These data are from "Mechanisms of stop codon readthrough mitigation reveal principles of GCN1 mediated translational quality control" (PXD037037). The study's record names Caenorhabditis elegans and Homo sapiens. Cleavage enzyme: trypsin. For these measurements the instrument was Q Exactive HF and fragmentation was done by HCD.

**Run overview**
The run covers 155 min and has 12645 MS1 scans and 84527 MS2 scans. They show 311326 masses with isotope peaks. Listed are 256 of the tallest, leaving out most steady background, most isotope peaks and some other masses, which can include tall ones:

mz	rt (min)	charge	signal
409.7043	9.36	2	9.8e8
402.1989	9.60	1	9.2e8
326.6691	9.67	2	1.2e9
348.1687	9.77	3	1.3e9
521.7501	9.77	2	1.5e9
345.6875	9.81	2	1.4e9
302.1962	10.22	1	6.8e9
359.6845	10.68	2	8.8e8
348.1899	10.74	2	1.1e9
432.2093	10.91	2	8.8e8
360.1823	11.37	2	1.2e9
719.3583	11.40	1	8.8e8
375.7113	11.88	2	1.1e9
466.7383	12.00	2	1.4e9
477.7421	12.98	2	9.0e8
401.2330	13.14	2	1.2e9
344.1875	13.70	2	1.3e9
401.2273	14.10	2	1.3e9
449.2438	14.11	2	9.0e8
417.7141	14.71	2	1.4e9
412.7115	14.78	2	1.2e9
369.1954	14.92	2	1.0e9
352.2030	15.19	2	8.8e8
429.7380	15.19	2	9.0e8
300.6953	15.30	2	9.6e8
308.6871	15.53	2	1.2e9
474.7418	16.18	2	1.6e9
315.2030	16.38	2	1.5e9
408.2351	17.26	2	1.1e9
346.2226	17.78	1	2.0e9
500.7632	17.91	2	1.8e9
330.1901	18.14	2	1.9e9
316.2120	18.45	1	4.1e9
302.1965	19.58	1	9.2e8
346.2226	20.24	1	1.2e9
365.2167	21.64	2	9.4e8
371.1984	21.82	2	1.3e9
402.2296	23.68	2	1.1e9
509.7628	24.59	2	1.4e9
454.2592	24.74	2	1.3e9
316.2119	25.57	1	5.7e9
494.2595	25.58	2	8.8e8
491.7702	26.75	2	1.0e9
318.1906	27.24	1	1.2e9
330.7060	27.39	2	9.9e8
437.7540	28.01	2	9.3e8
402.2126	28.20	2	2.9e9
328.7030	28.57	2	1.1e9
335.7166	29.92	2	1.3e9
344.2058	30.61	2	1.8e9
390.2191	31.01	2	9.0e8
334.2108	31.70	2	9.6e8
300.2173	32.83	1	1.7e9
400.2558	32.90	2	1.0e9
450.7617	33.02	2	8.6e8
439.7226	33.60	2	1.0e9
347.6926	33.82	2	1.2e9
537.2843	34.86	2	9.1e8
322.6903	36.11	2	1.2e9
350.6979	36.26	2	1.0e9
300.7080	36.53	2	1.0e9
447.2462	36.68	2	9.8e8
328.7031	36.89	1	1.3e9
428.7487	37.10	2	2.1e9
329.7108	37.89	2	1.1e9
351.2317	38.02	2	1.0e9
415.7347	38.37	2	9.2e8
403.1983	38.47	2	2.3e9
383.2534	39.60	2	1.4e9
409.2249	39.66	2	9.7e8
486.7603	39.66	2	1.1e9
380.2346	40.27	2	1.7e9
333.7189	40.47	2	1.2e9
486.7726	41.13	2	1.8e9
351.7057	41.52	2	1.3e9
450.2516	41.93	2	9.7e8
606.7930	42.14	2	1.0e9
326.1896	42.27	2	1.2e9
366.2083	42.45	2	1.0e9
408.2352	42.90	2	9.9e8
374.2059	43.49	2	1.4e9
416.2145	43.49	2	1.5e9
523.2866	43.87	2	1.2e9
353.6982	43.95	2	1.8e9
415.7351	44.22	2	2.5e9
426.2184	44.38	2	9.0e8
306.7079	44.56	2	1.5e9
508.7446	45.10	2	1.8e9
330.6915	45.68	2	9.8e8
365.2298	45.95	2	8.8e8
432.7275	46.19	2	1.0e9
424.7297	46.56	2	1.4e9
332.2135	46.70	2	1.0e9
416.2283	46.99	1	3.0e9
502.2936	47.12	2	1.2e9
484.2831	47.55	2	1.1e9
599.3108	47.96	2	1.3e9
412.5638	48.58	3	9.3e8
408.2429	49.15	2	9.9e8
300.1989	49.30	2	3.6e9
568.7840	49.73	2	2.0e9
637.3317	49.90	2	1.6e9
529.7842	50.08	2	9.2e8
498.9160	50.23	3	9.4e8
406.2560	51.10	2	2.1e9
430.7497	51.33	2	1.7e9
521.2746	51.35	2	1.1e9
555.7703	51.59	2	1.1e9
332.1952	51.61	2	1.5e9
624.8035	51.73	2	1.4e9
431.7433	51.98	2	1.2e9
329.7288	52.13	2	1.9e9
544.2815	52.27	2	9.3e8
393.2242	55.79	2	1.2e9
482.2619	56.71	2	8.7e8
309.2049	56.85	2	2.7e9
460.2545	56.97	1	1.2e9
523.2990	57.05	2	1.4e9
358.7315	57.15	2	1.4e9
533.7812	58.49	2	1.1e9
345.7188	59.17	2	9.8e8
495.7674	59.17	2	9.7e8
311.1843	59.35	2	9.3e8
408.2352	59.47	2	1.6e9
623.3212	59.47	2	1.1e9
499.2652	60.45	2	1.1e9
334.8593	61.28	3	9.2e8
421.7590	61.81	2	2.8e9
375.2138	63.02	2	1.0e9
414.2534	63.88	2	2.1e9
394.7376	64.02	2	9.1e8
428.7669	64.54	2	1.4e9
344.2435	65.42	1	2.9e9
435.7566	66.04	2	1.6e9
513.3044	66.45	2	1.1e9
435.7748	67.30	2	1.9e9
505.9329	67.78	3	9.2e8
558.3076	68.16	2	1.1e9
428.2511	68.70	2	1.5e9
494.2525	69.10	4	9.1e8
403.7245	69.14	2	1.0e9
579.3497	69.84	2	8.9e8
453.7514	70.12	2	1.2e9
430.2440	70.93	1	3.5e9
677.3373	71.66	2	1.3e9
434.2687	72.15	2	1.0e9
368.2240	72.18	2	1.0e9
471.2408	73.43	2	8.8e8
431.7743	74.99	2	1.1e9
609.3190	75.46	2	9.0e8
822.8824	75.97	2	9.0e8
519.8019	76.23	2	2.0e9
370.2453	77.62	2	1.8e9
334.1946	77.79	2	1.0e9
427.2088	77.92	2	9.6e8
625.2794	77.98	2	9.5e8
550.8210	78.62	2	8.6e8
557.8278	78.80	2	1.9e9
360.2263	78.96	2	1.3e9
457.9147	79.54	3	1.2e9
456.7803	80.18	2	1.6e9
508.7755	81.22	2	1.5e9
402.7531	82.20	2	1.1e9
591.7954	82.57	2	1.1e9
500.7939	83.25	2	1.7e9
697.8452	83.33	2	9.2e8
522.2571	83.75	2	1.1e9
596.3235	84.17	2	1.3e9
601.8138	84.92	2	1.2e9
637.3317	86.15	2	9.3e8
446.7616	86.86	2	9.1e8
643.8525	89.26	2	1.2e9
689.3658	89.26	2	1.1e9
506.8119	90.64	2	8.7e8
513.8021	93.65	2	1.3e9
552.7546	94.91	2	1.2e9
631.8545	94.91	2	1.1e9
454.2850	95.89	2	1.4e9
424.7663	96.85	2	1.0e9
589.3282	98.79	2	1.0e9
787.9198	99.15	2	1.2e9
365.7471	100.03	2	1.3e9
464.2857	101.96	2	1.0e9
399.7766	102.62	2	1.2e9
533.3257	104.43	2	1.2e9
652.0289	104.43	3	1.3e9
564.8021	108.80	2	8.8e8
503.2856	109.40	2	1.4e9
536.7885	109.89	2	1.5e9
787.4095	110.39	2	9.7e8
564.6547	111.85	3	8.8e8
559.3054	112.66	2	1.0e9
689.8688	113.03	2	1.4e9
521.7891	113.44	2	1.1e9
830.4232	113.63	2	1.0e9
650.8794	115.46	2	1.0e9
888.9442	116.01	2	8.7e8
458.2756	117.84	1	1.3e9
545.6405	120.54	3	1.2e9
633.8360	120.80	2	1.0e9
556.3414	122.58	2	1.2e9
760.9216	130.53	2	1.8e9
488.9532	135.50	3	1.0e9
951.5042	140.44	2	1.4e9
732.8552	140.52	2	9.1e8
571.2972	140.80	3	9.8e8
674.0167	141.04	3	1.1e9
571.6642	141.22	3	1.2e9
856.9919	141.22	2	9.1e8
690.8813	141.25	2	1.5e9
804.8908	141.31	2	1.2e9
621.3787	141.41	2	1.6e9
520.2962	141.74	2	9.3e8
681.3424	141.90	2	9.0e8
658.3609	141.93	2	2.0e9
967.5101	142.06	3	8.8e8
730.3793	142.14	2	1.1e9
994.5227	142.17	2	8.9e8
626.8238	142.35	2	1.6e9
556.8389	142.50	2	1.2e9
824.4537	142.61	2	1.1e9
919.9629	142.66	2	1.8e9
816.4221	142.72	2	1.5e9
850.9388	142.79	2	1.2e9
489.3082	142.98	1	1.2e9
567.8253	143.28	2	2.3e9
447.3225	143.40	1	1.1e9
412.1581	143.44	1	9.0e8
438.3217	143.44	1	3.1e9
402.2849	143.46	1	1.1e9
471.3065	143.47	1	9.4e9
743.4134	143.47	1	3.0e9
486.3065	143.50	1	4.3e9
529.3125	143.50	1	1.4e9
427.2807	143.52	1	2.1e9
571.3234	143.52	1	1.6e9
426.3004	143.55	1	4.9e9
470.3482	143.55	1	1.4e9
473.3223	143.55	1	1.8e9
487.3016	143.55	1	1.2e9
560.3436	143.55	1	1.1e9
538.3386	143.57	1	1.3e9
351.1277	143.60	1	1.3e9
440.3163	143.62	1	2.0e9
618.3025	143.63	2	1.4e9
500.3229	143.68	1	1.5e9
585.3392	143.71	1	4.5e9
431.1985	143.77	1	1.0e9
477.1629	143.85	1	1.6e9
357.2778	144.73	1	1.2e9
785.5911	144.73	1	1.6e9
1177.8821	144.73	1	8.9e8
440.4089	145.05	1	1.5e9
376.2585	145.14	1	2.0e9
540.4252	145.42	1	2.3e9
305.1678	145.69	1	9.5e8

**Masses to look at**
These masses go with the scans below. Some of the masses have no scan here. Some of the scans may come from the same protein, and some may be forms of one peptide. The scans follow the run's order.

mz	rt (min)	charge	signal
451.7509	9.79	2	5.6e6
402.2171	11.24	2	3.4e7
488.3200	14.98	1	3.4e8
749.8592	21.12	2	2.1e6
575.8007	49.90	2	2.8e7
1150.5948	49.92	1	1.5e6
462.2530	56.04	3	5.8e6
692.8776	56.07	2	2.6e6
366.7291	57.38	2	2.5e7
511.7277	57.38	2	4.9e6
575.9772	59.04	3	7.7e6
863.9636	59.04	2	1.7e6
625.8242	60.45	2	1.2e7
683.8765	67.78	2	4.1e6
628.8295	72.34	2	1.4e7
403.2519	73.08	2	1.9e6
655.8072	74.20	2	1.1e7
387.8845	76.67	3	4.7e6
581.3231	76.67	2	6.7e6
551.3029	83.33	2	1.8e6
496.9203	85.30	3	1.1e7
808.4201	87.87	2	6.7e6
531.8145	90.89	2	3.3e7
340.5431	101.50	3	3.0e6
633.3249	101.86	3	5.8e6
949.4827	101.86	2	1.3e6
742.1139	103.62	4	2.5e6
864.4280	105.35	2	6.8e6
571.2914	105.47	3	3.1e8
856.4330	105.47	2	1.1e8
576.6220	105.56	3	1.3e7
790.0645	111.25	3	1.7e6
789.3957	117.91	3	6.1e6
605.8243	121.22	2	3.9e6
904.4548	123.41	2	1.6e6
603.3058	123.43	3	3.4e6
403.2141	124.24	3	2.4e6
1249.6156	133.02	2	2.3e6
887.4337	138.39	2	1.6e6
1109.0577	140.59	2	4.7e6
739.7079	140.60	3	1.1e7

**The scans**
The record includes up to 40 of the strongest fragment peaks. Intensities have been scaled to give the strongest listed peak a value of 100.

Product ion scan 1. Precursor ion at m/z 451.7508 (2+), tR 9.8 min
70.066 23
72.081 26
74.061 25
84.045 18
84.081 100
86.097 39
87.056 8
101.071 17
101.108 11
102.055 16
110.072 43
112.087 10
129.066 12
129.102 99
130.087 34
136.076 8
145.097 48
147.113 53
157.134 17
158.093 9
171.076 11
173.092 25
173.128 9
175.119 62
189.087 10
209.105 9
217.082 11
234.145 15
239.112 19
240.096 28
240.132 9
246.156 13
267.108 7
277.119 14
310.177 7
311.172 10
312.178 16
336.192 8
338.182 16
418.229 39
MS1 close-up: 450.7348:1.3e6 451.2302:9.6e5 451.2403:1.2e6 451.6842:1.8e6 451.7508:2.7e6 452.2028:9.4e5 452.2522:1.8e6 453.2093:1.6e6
Plausible peptides:
- KQDIPSSK (fairly high, 90%)
Fragment matches: 147.113 y(1); 234.145 y(2); 418.229 y(4); 129.102 y(1)-H2O; 130.087 y(1)-NH3; 240.132 b(2)-NH3; 101.108 a(1); 70.066 imm P; 84.045 imm Q-NH3; 84.081 imm K-NH3; 86.097 imm L/I; 101.071 imm Q

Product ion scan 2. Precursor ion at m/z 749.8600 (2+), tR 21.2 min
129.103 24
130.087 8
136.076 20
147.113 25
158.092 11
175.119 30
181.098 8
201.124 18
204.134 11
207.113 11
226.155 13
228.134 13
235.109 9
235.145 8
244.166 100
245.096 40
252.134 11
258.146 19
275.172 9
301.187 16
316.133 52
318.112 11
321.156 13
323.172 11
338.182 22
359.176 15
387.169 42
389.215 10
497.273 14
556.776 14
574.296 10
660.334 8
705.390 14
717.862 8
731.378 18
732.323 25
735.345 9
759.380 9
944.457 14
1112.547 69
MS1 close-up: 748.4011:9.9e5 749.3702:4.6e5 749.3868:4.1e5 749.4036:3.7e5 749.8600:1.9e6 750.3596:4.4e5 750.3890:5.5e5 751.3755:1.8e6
Plausible peptides:
- PM[Oxidation]AAPAGGAGGAGGAGGAGK (medium, 70%)
- P[Oxidation]MAAPAGGAGGAGGAGGAGK (very low, 30%)
Fragment matches for the leading candidate: 147.113 y(1); 204.134 y(2); 275.172 y(3); 389.215 y(5); 574.296 y(8); 759.380 y(11); 944.457 y(14); 1112.547 y(16); 556.776 y(16)(2+); 245.096 b(2); 316.133 b(3); 387.169 b(4); 129.103 y(1)-H2O; 130.087 y(1)-NH3; 258.146 y(3)-NH3; 181.098 b(2)-CH4SO; 252.134 b(3)-CH4SO; 323.172 b(4)-CH4SO; 359.176 a(4); 717.862 p-CH4SO(2+)

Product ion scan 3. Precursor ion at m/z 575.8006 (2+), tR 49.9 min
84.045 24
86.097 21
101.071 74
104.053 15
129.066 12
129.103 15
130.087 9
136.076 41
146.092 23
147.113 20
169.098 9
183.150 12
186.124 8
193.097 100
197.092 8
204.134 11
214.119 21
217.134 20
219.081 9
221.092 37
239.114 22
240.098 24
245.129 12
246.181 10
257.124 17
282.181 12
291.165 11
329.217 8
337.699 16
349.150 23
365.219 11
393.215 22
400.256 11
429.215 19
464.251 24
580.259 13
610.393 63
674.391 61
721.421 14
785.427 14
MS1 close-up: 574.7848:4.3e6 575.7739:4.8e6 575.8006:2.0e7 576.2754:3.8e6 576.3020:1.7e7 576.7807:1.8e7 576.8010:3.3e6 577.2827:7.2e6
Plausible peptides:
- GYQQPIAM[Oxidation]VK (high, 99%)
Fragment matches: 147.113 y(1); 246.181 y(2); 393.215 y(3); 464.251 y(4); 674.391 y(6); 337.699 y(6)(2+); 221.092 b(2); 349.150 b(3); 129.103 y(1)-H2O; 130.087 y(1)-NH3; 329.217 y(3)-CH4SO; 400.256 y(4)-CH4SO; 610.393 y(6)-CH4SO; 785.427 y(7)-NH3; 193.097 a(2); 219.081 AM[Oxidation] internal; 257.124 QQ internal; 282.181 PIA internal; 429.215 PIAM[Oxidation] internal; 84.045 imm Q-NH3; 86.097 imm L/I; 101.071 imm Q; 104.053 imm M; 136.076 imm Y

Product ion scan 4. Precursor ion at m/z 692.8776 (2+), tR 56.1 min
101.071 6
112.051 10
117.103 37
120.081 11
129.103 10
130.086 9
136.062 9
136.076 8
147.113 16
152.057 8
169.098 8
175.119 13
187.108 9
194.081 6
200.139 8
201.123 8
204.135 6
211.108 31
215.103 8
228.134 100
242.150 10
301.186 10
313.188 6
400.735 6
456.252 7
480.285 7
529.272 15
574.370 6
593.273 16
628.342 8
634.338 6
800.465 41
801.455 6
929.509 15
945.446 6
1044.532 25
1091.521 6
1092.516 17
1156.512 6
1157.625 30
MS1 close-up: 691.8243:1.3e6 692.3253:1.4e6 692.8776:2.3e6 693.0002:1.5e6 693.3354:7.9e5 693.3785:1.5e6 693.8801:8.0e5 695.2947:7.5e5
Plausible peptides:
- VQIDEPESAIRK (high, 99%)
Fragment matches: 147.113 y(1); 574.370 y(5); 800.465 y(7); 400.735 y(7)(2+); 929.509 y(8); 1044.532 y(9); 1157.625 y(10); 228.134 b(2); 456.252 b(4); 129.103 y(1)-H2O; 130.086 y(1)-NH3; 634.338 y(11)-H2O(2+); 211.108 b(2)-NH3; 200.139 a(2); 242.150 QI internal; 101.071 imm Q

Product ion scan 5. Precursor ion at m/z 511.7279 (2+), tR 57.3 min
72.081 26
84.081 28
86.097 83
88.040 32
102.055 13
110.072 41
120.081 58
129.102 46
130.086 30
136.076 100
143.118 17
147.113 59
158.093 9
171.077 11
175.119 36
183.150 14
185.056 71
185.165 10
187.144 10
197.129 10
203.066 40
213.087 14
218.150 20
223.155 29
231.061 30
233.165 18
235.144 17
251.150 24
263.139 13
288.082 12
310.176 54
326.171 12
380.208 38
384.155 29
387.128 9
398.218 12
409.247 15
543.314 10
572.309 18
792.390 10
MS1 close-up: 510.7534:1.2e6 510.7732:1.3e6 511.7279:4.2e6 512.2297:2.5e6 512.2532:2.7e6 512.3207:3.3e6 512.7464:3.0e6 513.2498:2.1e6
Plausible peptides:
- DDGYYVYK (high, 99%)
Fragment matches: 147.113 y(1); 310.176 y(2); 409.247 y(3); 572.309 y(4); 792.390 y(6); 231.061 b(2); 288.082 b(3); 129.102 y(1)-H2O; 130.086 y(1)-NH3; 88.040 a(1); 203.066 a(2); 384.155 GYY internal; 72.081 imm V; 84.081 imm K-NH3; 136.076 imm Y

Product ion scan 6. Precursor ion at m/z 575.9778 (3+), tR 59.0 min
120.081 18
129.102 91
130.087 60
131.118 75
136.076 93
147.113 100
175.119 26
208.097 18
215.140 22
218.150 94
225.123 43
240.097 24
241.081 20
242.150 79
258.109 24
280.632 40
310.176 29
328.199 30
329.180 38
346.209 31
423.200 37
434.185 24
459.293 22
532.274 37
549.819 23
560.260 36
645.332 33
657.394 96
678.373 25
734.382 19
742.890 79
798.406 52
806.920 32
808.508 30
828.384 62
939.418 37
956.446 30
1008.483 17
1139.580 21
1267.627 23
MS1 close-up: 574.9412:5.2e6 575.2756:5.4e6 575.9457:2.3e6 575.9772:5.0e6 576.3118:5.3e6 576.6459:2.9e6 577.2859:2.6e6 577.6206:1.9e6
Plausible peptides:
- IQEQEGRLDPTLQAK (high, 98%)
Fragment matches: 147.113 y(1); 218.150 y(2); 346.209 y(3); 459.293 y(4); 657.394 y(6); 549.819 y(10)(2+); 678.373 y(12)(2+); 742.890 y(13)(2+); 806.920 y(14)(2+); 242.150 b(2); 1267.627 b(11); 129.102 y(1)-H2O; 130.087 y(1)-NH3; 328.199 y(3)-H2O; 329.180 y(3)-NH3; 734.382 y(13)-NH3(2+); 798.406 y(14)-NH3(2+); 225.123 b(2)-NH3; 215.140 TL internal; 240.097 QE-H2O internal; 258.109 QE internal

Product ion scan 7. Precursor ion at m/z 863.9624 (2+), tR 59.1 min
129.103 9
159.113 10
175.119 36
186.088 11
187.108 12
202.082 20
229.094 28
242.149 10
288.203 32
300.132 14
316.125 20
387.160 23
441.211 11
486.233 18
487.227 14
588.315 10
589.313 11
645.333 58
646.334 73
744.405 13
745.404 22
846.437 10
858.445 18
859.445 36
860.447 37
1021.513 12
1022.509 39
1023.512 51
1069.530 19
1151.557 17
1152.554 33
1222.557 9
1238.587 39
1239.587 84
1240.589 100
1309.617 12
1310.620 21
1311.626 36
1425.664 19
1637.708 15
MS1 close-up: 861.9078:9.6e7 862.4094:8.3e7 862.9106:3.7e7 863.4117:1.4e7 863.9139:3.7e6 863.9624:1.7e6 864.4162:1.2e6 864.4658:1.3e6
Plausible peptides: no reliable match

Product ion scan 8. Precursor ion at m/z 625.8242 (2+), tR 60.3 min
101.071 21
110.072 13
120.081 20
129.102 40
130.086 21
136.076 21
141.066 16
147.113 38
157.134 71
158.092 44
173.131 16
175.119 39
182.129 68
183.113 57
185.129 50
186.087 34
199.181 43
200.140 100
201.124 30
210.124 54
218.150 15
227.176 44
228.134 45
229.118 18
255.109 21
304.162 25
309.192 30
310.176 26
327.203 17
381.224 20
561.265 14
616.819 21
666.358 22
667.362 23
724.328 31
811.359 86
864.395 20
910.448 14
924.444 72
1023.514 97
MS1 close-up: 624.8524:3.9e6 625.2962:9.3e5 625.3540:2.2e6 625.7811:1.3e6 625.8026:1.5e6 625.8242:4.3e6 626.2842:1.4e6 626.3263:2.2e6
Plausible peptides:
- QVVLSYQEER (high, 99%)
Fragment matches: 175.119 y(1); 304.162 y(2); 561.265 y(4); 724.328 y(5); 811.359 y(6); 924.444 y(7); 1023.514 y(8); 228.134 b(2); 327.203 b(3); 158.092 y(1)-NH3; 210.124 b(2)-H2O; 309.192 b(3)-H2O; 310.176 b(3)-NH3; 101.071 a(1); 200.140 a(2); 616.819 p-H2O(2+); 183.113 LS-H2O internal; 201.124 LS internal; 136.076 imm Y

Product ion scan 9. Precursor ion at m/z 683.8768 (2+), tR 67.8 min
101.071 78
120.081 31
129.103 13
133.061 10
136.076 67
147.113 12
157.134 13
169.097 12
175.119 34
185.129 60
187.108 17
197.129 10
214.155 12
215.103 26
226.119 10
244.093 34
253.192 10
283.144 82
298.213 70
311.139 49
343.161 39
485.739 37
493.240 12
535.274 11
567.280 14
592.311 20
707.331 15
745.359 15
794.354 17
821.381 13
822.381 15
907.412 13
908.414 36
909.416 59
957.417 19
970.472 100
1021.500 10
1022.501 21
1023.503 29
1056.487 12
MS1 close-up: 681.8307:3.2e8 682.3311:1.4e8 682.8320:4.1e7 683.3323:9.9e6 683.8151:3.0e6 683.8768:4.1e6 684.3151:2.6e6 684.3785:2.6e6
Plausible peptides:
- ALLVPQGQEAAGGR (fairly high, 90%)
Fragment matches: 175.119 y(1); 745.359 y(8); 970.472 y(10); 485.739 y(10)(2+); 535.274 y(11)(2+); 185.129 b(2); 298.213 b(3); 157.134 a(2); 101.071 imm Q

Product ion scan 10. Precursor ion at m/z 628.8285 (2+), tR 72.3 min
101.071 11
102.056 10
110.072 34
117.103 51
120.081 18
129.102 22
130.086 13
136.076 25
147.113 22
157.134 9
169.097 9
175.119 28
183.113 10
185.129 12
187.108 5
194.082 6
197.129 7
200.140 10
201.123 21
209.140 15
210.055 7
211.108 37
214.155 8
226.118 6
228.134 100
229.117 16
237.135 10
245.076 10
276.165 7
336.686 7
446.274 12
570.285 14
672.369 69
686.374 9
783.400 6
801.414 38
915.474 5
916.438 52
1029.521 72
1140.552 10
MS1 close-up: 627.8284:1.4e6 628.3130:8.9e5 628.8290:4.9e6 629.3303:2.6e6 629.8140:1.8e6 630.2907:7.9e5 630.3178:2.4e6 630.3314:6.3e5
Compared with scan 4, the neutral mass is about 128.10 Da lighter. Recurring here: that scan's b(2). Shifted by that mass, divided by the ion's charge: that scan's y(5) to 446.274 (y(4) here), y(7) to 672.369 (y(6) here), y(7)(2+) to 336.686 (y(6)(2+) here), y(8) to 801.414 (y(7) here), y(9) to 916.438 (y(8) here).
Plausible peptides:
- VQIDEPESAIR (high, 99%)
Fragment matches: 175.119 y(1); 446.274 y(4); 672.369 y(6); 336.686 y(6)(2+); 801.414 y(7); 916.438 y(8); 1029.521 y(9); 228.134 b(2); 783.400 y(7)-H2O; 1140.552 y(10)-NH3; 570.285 y(10)-H2O(2+); 211.108 b(2)-NH3; 200.140 a(2); 157.134 AI-CO internal; 185.129 AI internal; 201.123 ID-CO internal; 229.117 ID internal; 245.076 DE internal; 101.071 imm Q; 102.056 imm E

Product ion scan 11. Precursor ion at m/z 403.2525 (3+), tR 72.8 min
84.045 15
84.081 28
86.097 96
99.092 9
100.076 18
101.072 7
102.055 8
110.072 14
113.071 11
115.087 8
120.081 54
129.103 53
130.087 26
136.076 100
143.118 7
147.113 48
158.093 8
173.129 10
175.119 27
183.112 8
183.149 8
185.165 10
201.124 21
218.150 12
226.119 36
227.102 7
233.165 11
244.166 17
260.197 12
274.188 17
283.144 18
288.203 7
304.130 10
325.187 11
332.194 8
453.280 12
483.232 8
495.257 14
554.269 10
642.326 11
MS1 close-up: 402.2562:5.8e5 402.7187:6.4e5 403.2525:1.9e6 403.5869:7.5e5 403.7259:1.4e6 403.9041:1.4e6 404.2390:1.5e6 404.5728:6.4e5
Plausible peptides: no confident match

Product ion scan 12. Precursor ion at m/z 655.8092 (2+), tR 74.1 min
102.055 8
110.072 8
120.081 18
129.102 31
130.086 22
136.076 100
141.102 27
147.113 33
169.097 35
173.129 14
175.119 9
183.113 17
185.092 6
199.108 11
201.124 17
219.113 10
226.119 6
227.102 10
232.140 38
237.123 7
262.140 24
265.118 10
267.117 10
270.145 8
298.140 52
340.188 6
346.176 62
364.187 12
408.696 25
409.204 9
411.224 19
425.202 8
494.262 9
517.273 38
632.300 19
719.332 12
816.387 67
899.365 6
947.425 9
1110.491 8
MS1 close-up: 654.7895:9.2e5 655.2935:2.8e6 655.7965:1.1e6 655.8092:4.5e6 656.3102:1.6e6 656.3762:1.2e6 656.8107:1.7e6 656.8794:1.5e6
Plausible peptides:
- VTYMPSN[Deamidated]GIDGR (high, 99%)
Fragment matches: 175.119 y(1); 232.140 y(2); 517.273 y(5); 632.300 y(6); 719.332 y(7); 816.387 y(8); 408.696 y(8)(2+); 947.425 y(9); 1110.491 y(10); 201.124 b(2); 364.187 b(3); 183.113 b(2)-H2O; 346.176 b(3)-H2O; 173.129 a(2); 185.092 PS internal; 237.123 TY-CO internal; 265.118 TY internal; 136.076 imm Y

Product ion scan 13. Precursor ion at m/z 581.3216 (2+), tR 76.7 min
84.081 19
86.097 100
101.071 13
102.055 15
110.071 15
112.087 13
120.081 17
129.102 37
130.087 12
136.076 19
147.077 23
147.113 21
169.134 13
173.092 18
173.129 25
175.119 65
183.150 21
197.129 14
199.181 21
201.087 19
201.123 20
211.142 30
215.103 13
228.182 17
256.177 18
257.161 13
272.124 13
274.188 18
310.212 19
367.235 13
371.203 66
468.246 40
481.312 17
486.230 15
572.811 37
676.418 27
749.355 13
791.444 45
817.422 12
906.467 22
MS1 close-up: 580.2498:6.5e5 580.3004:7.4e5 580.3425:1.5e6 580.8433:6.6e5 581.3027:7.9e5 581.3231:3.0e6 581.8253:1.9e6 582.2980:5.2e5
Plausible peptides:
- RVN[Deamidated]DFALAVR (high, 98%)
Fragment matches: 175.119 y(1); 274.188 y(2); 676.418 y(6); 791.444 y(7); 906.467 y(8); 256.177 b(2); 371.203 b(3); 486.230 b(4); 817.422 b(7); 257.161 y(2)-NH3; 228.182 a(2); 572.811 p-NH3(2+); 215.103 VN[Deamidated] internal; 86.097 imm L/I; 112.087 imm R-NH3; 120.081 imm F

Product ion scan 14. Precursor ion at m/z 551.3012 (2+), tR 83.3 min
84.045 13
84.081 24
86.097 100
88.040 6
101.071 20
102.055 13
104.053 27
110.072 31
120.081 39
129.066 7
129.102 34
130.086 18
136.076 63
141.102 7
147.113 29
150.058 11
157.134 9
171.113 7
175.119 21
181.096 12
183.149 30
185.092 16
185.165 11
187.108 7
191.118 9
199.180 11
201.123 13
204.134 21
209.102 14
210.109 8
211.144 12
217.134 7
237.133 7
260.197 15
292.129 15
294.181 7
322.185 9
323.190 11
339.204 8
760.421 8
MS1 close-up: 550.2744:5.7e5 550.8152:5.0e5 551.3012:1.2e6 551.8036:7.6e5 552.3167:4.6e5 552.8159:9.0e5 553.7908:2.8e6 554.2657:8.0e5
Plausible peptides:
- MPIQTDLVGK (fairly high, 90%)
Fragment matches: 147.113 y(1); 204.134 y(2); 760.421 y(7); 129.102 y(1)-H2O; 130.086 y(1)-NH3; 187.108 y(2)-NH3; 339.204 PIQ internal; 84.045 imm Q-NH3; 84.081 imm K-NH3; 86.097 imm L/I; 88.040 imm D; 101.071 imm Q; 104.053 imm M

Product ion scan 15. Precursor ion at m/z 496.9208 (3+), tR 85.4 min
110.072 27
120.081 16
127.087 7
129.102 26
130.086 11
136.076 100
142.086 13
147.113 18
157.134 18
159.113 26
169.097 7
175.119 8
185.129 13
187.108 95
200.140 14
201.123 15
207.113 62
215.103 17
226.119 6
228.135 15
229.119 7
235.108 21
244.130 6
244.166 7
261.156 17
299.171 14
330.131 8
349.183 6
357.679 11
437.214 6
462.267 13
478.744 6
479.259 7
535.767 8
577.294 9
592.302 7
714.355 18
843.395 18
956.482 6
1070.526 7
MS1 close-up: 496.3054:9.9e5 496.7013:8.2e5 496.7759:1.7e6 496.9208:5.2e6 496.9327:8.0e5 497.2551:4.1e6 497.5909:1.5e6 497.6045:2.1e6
Plausible peptides:
- AYALNIEHDISSR (high, 99%)
Fragment matches: 175.119 y(1); 349.183 y(3); 462.267 y(4); 577.294 y(5); 714.355 y(6); 357.679 y(6)(2+); 843.395 y(7); 956.482 y(8); 478.744 y(8)(2+); 1070.526 y(9); 535.767 y(9)(2+); 592.302 y(10)(2+); 235.108 b(2); 207.113 a(2); 157.134 AL-CO internal; 185.129 AL internal; 200.140 LN-CO internal; 201.123 IS internal; 228.135 LN internal; 229.119 DI internal; 299.171 ALN internal; 110.072 imm H; 136.076 imm Y

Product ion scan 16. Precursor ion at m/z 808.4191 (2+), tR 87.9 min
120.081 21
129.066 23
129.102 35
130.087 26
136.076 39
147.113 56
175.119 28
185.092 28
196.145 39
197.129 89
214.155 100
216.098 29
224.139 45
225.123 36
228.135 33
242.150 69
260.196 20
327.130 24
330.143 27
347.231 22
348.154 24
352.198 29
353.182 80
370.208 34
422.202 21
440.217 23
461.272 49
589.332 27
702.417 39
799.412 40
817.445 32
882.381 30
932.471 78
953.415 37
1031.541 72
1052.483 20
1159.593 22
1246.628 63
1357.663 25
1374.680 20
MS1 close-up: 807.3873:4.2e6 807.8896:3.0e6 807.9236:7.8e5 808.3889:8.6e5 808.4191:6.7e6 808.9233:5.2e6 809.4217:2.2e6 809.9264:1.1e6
Plausible peptides:
- QLQSQVDDLQNSIK (high, 99%)
Fragment matches: 147.113 y(1); 260.196 y(2); 347.231 y(3); 461.272 y(4); 589.332 y(5); 702.417 y(6); 817.445 y(7); 932.471 y(8); 1031.541 y(9); 1159.593 y(10); 1246.628 y(11); 1374.680 y(12); 242.150 b(2); 370.208 b(3); 129.102 y(1)-H2O; 130.087 y(1)-NH3; 1357.663 y(12)-NH3; 224.139 b(2)-H2O; 225.123 b(2)-NH3; 352.198 b(3)-H2O; 353.182 b(3)-NH3; 440.217 b(4)-NH3; 214.155 a(2); 799.412 p-H2O(2+); 216.098 QS internal; 228.135 QV internal; 330.143 QNS internal

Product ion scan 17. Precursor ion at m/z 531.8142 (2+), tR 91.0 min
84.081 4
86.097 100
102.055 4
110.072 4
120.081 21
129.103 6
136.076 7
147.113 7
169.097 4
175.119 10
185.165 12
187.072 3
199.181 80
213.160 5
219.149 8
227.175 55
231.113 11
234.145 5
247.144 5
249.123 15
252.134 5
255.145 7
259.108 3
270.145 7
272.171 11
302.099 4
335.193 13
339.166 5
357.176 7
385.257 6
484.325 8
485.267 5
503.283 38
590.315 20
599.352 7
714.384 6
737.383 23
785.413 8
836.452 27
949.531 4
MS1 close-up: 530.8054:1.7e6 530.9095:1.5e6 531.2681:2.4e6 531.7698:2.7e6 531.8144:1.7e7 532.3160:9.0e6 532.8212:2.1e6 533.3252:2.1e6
Plausible peptides:
- ILVFSPATSK (high, 99%)
Fragment matches: 147.113 y(1); 234.145 y(2); 335.193 y(3); 503.283 y(5); 590.315 y(6); 737.383 y(7); 836.452 y(8); 949.531 y(9); 227.175 b(2); 129.103 y(1)-H2O; 199.181 a(2); 169.097 PA internal; 185.165 LV-CO internal; 213.160 LV internal; 219.149 VF-CO internal; 247.144 VF internal; 252.134 PAT-H2O internal; 270.145 PAT internal; 357.176 SPAT internal; 84.081 imm K-NH3; 86.097 imm L/I; 120.081 imm F

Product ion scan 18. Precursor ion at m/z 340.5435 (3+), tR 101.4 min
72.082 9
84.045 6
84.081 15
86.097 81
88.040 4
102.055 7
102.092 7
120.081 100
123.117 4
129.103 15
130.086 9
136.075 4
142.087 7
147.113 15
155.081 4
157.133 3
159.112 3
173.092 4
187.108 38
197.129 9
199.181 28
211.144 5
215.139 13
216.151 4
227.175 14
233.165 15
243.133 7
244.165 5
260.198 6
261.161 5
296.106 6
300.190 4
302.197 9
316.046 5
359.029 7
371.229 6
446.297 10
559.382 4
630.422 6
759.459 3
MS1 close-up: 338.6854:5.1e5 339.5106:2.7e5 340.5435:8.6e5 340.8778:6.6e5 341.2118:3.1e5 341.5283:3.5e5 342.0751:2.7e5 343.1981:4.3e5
Plausible peptides:
- FLEAIK[Carboxymethyl]IK (medium, 75%)
Fragment matches: 147.113 y(1); 260.198 y(2); 446.297 y(3); 559.382 y(4); 630.422 y(5); 759.459 y(6); 261.161 b(2); 129.103 y(1)-H2O; 130.086 y(1)-NH3; 215.139 y(3)-NH3(2+); 371.229 y(6)-H2O(2+); 233.165 a(2); 243.133 LE internal; 300.190 IK[Carboxymethyl] internal; 84.045 imm E-H2O; 84.081 imm K-NH3; 86.097 imm L/I; 102.055 imm E; 120.081 imm F

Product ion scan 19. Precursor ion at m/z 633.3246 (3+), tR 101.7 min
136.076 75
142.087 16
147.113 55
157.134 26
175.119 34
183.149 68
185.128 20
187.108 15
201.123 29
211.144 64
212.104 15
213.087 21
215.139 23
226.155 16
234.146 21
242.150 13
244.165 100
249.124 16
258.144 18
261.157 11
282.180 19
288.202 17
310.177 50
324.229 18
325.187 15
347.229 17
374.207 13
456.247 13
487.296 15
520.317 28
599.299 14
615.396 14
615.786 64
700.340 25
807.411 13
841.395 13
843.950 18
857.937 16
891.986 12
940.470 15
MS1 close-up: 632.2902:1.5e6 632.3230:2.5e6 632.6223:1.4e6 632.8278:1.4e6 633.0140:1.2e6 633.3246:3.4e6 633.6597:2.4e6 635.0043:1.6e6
Plausible peptides:
- K[Carboxymethyl]ALSELHDYDVIPDPK (low, 40%)
Fragment matches: 147.113 y(1); 244.165 y(2); 456.247 y(4); 258.144 b(2); 615.786 b(10)(2+); 226.155 y(2)-H2O; 136.076 imm Y

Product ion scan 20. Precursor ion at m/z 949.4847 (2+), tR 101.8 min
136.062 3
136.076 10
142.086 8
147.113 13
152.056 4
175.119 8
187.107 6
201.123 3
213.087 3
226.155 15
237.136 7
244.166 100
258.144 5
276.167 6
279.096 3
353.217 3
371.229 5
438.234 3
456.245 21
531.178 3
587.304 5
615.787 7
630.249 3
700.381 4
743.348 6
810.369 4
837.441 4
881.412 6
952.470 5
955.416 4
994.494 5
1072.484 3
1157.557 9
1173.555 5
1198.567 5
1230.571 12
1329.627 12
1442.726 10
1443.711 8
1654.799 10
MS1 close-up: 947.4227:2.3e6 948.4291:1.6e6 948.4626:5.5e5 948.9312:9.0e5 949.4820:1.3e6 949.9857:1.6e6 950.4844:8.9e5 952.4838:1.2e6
Plausible peptides:
- K[Carboxymethyl]ALSELHDYDVIPDPK (medium, 75%)
Fragment matches: 147.113 y(1); 244.166 y(2); 456.245 y(4); 1198.567 y(10); 258.144 b(2); 371.229 b(3); 587.304 b(5); 700.381 b(6); 837.441 b(7); 952.470 b(8); 1230.571 b(10); 615.787 b(10)(2+); 1329.627 b(11); 1442.726 b(12); 1654.799 b(14); 226.155 y(2)-H2O; 438.234 y(4)-H2O; 353.217 b(3)-H2O; 201.123 LS internal; 213.087 PD internal; 279.096 DY internal; 136.076 imm Y

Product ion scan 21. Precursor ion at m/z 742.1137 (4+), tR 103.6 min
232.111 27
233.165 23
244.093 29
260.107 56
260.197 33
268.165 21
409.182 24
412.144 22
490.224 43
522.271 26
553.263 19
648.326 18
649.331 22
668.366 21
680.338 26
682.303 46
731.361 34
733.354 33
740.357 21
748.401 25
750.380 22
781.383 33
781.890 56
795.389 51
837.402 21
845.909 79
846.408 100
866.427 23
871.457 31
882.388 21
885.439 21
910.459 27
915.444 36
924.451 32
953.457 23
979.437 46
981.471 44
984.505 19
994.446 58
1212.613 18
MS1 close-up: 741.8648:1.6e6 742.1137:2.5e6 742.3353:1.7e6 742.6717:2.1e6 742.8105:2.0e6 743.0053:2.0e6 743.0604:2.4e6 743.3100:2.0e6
Plausible peptides:
- KVDENATLMN[Deamidated]GVETTGPARDDVPETFR as its M+2 isotope (medium, 75%)
- KVDENATLMNGVETTGPARDDVPETFR as its M+3 isotope (very low, 15%)
Fragment matches for the leading candidate: 649.331 y(5); 748.401 y(6); 680.338 y(12)(2+); 781.383 y(14)(2+); 845.909 y(15)(2+); 981.471 y(18)(2+); 871.457 b(8); 915.444 b(18)(2+); 846.408 y(7)-NH3; 837.402 y(15)-NH3(2+); 740.357 b(7)-H2O; 781.890 y(14)(2+)+i

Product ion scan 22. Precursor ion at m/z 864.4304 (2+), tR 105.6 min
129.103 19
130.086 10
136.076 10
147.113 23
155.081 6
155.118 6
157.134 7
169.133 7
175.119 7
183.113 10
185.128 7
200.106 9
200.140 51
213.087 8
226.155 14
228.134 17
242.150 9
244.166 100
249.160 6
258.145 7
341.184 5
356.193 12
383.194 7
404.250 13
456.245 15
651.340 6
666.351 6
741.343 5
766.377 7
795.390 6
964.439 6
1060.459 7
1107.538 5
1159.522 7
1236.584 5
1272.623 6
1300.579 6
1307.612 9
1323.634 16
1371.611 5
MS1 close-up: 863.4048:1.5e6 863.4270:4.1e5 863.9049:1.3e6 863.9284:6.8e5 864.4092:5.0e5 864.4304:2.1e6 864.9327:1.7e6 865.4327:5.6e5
Plausible peptides: no reliable match

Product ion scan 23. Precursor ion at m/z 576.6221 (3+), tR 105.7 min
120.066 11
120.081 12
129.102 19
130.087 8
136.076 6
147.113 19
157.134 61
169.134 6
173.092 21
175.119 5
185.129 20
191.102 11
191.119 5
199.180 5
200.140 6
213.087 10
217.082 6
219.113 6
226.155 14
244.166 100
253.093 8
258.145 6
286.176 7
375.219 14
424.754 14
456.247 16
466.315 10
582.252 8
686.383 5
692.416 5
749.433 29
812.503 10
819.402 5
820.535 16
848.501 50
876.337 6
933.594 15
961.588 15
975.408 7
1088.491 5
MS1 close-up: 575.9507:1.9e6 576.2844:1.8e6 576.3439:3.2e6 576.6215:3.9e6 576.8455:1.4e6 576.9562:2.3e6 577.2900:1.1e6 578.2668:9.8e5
Plausible peptides:
- ALSELH[Oxidation]DYDVIPDPK (very low, 35%)
Fragment matches: 147.113 y(1); 244.166 y(2); 456.247 y(4); 185.129 b(2); 129.102 y(1)-H2O; 130.087 y(1)-NH3; 226.155 y(2)-H2O; 157.134 a(2); 136.076 imm Y

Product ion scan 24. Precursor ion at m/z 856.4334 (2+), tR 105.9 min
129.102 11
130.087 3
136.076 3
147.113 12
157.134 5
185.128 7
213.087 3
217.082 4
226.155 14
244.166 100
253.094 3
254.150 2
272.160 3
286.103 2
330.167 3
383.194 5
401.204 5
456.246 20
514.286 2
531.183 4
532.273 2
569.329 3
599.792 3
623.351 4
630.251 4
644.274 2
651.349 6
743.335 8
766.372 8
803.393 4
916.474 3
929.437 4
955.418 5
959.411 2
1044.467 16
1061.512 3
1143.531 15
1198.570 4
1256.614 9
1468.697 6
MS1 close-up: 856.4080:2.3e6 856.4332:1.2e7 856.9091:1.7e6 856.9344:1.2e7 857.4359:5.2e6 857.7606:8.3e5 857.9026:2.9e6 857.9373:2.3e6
Plausible peptides:
- ALSELHDYDVIPDPK (high, 99%)
Fragment matches: 147.113 y(1); 244.166 y(2); 456.246 y(4); 569.329 y(5); 1061.512 y(9); 1198.570 y(10); 599.792 y(10)(2+); 185.128 b(2); 272.160 b(3); 401.204 b(4); 514.286 b(5); 651.349 b(6); 766.372 b(7); 929.437 b(8); 1044.467 b(9); 1143.531 b(10); 1256.614 b(11); 1468.697 b(13); 129.102 y(1)-H2O; 130.087 y(1)-NH3; 226.155 y(2)-H2O; 254.150 b(3)-H2O; 383.194 b(4)-H2O; 157.134 a(2); 623.351 a(6); 213.087 PD internal; 217.082 SE internal; 253.094 HD internal; 330.167 LSE internal; 531.183 HDYD internal; 136.076 imm Y

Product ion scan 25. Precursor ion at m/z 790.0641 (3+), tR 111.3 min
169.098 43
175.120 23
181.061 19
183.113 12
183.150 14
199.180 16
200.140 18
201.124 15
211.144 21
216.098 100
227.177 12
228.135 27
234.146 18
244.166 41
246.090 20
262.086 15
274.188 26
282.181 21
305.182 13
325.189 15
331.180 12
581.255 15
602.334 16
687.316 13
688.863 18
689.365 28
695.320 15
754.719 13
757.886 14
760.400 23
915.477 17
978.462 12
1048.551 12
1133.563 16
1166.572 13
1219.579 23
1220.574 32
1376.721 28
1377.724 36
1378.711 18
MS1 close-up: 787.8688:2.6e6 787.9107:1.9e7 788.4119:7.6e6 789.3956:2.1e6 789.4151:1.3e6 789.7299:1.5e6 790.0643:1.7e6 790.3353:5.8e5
Plausible peptides:
- SQIGTENM[Oxidation]IPIGGHPQMMIAPK as its M+2 isotope (low, 60%)
Fragment matches: 244.166 y(2); 915.477 y(8); 1166.572 y(11); 1376.721 y(13); 688.863 y(13)(2+); 216.098 b(2); 228.135 IGG internal; 282.181 IAP internal; 325.189 PIGG internal; 689.365 y(13)(2+)+i; 1377.724 y(13)+i

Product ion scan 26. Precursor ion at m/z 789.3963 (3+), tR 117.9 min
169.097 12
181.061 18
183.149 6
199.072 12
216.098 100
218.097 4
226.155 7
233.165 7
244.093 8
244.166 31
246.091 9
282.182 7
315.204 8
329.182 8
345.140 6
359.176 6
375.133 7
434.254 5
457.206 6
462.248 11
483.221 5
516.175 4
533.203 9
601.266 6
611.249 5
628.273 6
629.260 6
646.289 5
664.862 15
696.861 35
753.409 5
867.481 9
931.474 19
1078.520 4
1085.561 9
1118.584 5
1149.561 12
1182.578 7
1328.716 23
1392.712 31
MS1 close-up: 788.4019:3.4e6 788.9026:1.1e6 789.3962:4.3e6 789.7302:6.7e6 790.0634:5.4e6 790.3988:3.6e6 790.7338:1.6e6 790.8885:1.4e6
Plausible peptides:
- SQIGTENMIPIGGHPQM[Oxidation]MIAPK (low, 45%)
- SQIGTENMIPIGGHPQMM[Oxidation]IAPK (low, 45%)
Fragment matches for the leading candidate: 244.166 y(2); 315.204 y(3); 931.474 y(8); 1182.578 y(11); 1392.712 y(13); 696.861 y(13)(2+); 753.409 y(14)(2+); 216.098 b(2); 329.182 b(3); 226.155 y(2)-H2O; 867.481 y(8)-CH4SO; 1118.584 y(11)-CH4SO; 1328.716 y(13)-CH4SO; 664.862 y(13)-CH4SO(2+); 199.072 b(2)-NH3; 169.097 AP internal; 218.097 NM-CO internal; 244.093 EN internal; 246.091 NM internal; 282.182 IAP internal; 345.140 TEN internal; 359.176 NMI internal; 375.133 ENM internal; 462.248 PIGGH internal

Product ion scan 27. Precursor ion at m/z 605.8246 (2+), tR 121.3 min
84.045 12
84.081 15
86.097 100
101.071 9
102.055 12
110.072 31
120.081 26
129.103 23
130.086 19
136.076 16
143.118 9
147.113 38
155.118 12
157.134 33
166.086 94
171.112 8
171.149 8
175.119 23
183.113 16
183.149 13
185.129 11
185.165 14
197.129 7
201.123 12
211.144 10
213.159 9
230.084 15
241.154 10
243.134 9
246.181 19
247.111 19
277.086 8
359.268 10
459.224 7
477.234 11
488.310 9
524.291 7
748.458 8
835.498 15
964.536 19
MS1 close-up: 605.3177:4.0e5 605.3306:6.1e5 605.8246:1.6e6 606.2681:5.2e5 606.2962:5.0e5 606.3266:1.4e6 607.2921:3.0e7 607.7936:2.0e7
Plausible peptides:
- VM[Oxidation]ESFLEIVK (high, 99%)
Fragment matches: 147.113 y(1); 246.181 y(2); 359.268 y(3); 488.310 y(4); 748.458 y(6); 835.498 y(7); 964.536 y(8); 247.111 b(2); 129.103 y(1)-H2O; 130.086 y(1)-NH3; 183.113 b(2)-CH4SO; 477.234 ESFL internal; 84.045 imm E-H2O; 84.081 imm K-NH3; 86.097 imm L/I; 102.055 imm E; 120.081 imm F

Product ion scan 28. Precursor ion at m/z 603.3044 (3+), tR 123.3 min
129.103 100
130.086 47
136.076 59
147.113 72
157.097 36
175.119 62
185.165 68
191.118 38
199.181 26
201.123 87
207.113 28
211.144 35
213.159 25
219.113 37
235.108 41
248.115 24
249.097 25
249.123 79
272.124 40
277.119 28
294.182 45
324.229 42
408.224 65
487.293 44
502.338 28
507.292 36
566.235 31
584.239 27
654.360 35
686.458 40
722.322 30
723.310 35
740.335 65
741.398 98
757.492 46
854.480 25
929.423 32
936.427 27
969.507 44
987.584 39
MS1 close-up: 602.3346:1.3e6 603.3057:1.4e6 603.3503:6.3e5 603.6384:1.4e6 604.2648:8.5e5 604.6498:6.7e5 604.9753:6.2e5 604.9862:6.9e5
Plausible peptides:
- QHGSSSVGVDISFVNFK (high, 99%)
Fragment matches: 147.113 y(1); 294.182 y(2); 408.224 y(3); 507.292 y(4); 654.360 y(5); 741.398 y(6); 854.480 y(7); 969.507 y(8); 584.239 b(6); 740.335 b(8); 129.103 y(1)-H2O; 130.086 y(1)-NH3; 248.115 b(2)-H2O; 249.097 b(2)-NH3; 566.235 b(6)-H2O; 722.322 b(8)-H2O; 723.310 b(8)-NH3; 936.427 b(10)-H2O; 157.097 VG internal; 201.123 IS internal; 207.113 SF-CO internal; 235.108 SF internal; 272.124 GVD internal

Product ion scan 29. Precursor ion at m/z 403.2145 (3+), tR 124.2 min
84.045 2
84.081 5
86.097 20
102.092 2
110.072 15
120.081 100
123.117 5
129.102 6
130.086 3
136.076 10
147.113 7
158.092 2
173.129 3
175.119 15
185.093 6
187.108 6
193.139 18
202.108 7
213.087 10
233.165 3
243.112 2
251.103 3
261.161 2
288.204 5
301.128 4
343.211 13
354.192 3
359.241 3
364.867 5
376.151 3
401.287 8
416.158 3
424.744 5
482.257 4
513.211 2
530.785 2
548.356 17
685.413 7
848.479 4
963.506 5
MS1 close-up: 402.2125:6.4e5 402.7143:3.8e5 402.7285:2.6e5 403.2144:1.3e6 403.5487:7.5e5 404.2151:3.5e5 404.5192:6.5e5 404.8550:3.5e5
Plausible peptides:
- FPDYHFLIR (high, 99%)
Fragment matches: 175.119 y(1); 288.204 y(2); 401.287 y(3); 548.356 y(4); 685.413 y(5); 343.211 y(5)(2+); 848.479 y(6); 424.744 y(6)(2+); 963.506 y(7); 482.257 y(7)(2+); 530.785 y(8)(2+); 354.192 y(8)(3+); 158.092 y(1)-NH3; 185.093 PD-CO internal; 213.087 PD internal; 233.165 FL-CO internal; 261.161 FL internal; 301.128 YH internal; 376.151 PDY internal; 416.158 DYH internal; 513.211 PDYH internal; 86.097 imm L/I; 110.072 imm H; 120.081 imm F; 136.076 imm Y

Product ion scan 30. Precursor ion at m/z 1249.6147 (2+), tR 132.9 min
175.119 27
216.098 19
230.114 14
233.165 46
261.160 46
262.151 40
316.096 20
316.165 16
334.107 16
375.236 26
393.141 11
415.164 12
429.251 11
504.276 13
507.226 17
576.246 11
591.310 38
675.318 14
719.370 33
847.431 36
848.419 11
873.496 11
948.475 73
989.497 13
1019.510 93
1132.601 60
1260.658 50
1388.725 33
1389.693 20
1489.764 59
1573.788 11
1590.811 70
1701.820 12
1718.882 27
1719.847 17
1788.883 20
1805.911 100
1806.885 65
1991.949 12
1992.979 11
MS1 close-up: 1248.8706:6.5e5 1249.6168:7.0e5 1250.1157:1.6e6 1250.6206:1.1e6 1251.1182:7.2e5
Plausible peptides:
- FIMDSVSQTTQQLATQQSEISR (high, 99%)
Fragment matches: 175.119 y(1); 262.151 y(2); 375.236 y(3); 504.276 y(4); 591.310 y(5); 719.370 y(6); 847.431 y(7); 948.475 y(8); 1019.510 y(9); 1132.601 y(10); 1260.658 y(11); 1388.725 y(12); 1489.764 y(13); 1590.811 y(14); 1718.882 y(15); 1805.911 y(16); 261.160 b(2); 507.226 b(4); 1573.788 y(14)-NH3; 1788.883 y(16)-NH3; 576.246 b(5)-H2O; 675.318 b(6)-H2O; 233.165 a(2); 216.098 SQ internal; 230.114 QT internal; 316.096 MDS-H2O internal; 334.107 MDS internal

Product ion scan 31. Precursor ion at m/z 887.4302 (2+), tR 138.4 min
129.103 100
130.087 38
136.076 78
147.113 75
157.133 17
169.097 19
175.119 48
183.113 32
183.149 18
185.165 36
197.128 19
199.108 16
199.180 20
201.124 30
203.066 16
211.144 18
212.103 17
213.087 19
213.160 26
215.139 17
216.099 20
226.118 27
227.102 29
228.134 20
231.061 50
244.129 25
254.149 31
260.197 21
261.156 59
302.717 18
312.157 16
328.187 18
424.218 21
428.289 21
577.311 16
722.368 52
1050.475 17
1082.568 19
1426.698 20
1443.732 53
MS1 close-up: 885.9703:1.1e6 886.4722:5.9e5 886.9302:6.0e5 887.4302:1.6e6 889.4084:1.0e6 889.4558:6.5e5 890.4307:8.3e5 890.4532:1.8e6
Plausible peptides:
- DDVPETFREFLYNK as its M+1 isotope (fairly high, 90%)
Fragment matches: 147.113 y(1); 261.156 y(2); 424.218 y(3); 1443.732 y(11); 722.368 y(11)(2+); 231.061 b(2); 129.103 y(1)-H2O; 130.087 y(1)-NH3; 244.129 y(2)-NH3; 1426.698 y(11)-NH3; 203.066 a(2); 197.128 VP internal; 199.108 PE-CO internal; 227.102 PE internal; 312.157 DVP internal; 136.076 imm Y

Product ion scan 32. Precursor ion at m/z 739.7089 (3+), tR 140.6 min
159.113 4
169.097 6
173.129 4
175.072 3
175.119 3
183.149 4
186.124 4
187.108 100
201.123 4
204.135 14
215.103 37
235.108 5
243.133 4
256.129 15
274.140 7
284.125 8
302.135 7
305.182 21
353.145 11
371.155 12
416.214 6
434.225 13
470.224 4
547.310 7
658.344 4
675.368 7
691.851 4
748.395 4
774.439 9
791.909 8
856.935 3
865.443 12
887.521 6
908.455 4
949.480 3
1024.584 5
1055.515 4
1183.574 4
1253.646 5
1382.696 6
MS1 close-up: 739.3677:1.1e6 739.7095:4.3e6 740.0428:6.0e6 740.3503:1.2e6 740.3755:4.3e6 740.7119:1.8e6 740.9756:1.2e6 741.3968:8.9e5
Plausible peptides:
- DVSSVFSIENDHLVQIETGK (high, 99%)
Fragment matches: 204.135 y(2); 305.182 y(3); 434.225 y(4); 547.310 y(5); 675.368 y(6); 774.439 y(7); 887.521 y(8); 1024.584 y(9); 1253.646 y(11); 1382.696 y(12); 691.851 y(12)(2+); 748.395 y(13)(2+); 791.909 y(14)(2+); 865.443 y(15)(2+); 215.103 b(2); 302.135 b(3); 186.124 y(2)-H2O; 416.214 y(4)-H2O; 658.344 y(6)-NH3; 856.935 y(15)-NH3(2+); 949.480 y(17)-H2O(2+); 284.125 b(3)-H2O; 371.155 b(4)-H2O; 470.224 b(5)-H2O; 187.108 a(2); 274.140 a(3); 173.129 SI-CO internal; 175.072 SS internal; 201.123 SI internal; 235.108 FS internal; 243.133 IE internal

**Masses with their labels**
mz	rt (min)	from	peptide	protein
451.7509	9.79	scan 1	KQDIPSSK	Uncharacterized protein (Q9NAC9)
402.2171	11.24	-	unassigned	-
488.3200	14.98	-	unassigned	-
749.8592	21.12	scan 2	PM[Oxidation]AAPAGGAGGAGGAGGAGK (site uncertain)	Uncharacterized protein (Q9NAC9)
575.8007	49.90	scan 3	GYQQPIAM[Oxidation]VK	nkb-1
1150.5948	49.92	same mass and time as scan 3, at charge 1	GYQQPIAM[Oxidation]VK	nkb-1
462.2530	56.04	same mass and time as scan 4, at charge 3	VQIDEPESAIRK	aagr-3
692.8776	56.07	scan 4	VQIDEPESAIRK	aagr-3
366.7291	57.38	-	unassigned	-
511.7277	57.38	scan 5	DDGYYVYK	aagr-3
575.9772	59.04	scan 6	IQEQEGRLDPTLQAK	Uncharacterized protein (Q20413)
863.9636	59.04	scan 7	unassigned	-
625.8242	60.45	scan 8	QVVLSYQEER	Uncharacterized protein (Q20413)
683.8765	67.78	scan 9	ALLVPQGQEAAGGR	noa-1
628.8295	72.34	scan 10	VQIDEPESAIR	aagr-3
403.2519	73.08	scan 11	unassigned	-
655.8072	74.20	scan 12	VTYMPSN[Deamidated]GIDGR	nkb-1
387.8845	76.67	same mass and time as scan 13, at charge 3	RVN[Deamidated]DFALAVR	cox-5A
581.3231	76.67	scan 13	RVN[Deamidated]DFALAVR	cox-5A
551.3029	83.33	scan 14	MPIQTDLVGK	lbp-9
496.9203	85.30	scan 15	AYALNIEHDISSR	nkb-1
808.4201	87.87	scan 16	QLQSQVDDLQNSIK	prx-14
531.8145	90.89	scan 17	ILVFSPATSK	ugt-47 (or a close relative)
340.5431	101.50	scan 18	FLEAIK[Carboxymethyl]IK (uncertain)	cox-5A, if the peptide is right
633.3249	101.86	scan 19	K[Carboxymethyl]ALSELHDYDVIPDPK (only a guess)	cox-5A, if the peptide is right
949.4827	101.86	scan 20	K[Carboxymethyl]ALSELHDYDVIPDPK (uncertain)	cox-5A, if the peptide is right
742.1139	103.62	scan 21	KVDENATLMN[Deamidated]GVETTGPARDDVPETFR as its M+2 isotope (uncertain)	nkb-1
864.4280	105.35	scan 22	unassigned	-
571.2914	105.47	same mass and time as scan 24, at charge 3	ALSELHDYDVIPDPK	cox-5A
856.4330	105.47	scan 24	ALSELHDYDVIPDPK	cox-5A
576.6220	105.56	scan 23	ALSELH[Oxidation]DYDVIPDPK (only a guess)	cox-5A, if the peptide is right
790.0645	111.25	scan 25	SQIGTENM[Oxidation]IPIGGHPQMMIAPK as its M+2 isotope (uncertain)	prx-14, if the peptide is right
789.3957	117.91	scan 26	SQIGTENMIPIGGHPQM[Oxidation]MIAPK (site uncertain)	prx-14
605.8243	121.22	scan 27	VM[Oxidation]ESFLEIVK	ugt-47
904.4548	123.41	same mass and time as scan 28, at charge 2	QHGSSSVGVDISFVNFK	aagr-3
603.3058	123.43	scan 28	QHGSSSVGVDISFVNFK	aagr-3
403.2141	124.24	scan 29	FPDYHFLIR	ugt-47
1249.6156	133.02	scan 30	FIMDSVSQTTQQLATQQSEISR	prx-14
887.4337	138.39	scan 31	DDVPETFREFLYNK as its M+1 isotope	nkb-1
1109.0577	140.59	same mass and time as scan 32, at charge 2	DVSSVFSIENDHLVQIETGK	lbp-9
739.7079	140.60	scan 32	DVSSVFSIENDHLVQIETGK	lbp-9

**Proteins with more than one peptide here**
- Scans 1 and 2: 2 peptides of Uncharacterized protein (CELE_Y53F4A.2, Q9NAC9). These scans cover residues 37-56 and 64-71 of its 93 residues.
- Scans 3, 12, 15, 21 and 31: 5 peptides of Sodium/potassium-transporting ATPase subunit beta-1 (nkb-1, Q93235). These scans cover residues 4-36, 242-253, 262-271 and 287-299 of its 320 residues.
- Scans 4, 5, 10 and 28: 4 peptides of Glucosidase II subunit alpha (aagr-3, Q9U3F8). These scans cover residues 88-99, 196-212 and 434-441 of its 910 residues.
- Scans 6 and 8: 2 peptides of Uncharacterized protein (CELE_F44G4.3, Q20413). These scans cover residues 70-84 and 86-95 of its 109 residues.
- Scans 13 and 24: 2 peptides of Cytochrome c oxidase subunit 5A, mitochondrial (cox-5A, P55954). These scans cover residues 65-79 and 90-99 of its 174 residues. Scans 18, 19, 20 and 23 may belong here too.
- Scans 14 and 32: 2 peptides of Fatty acid-binding protein homolog 9 (lbp-9, Q965W1). These scans cover residues 16-25 and 97-116 of its 152 residues.
- Scans 16, 26 and 30: 3 peptides of Peroxisomal membrane protein PEX14 (prx-14, Q93930). These scans cover residues 62-83 and 129-164 of its 258 residues. Scan 25 may belong here too.
- Scans 17, 27 and 29: 3 peptides of Putative UDP-glucuronosyltransferase ugt-47 (ugt-47, Q21706). These scans cover residues 24-33, 316-325 and 327-335 of its 536 residues. 1 of the peptides could also come from a close relative.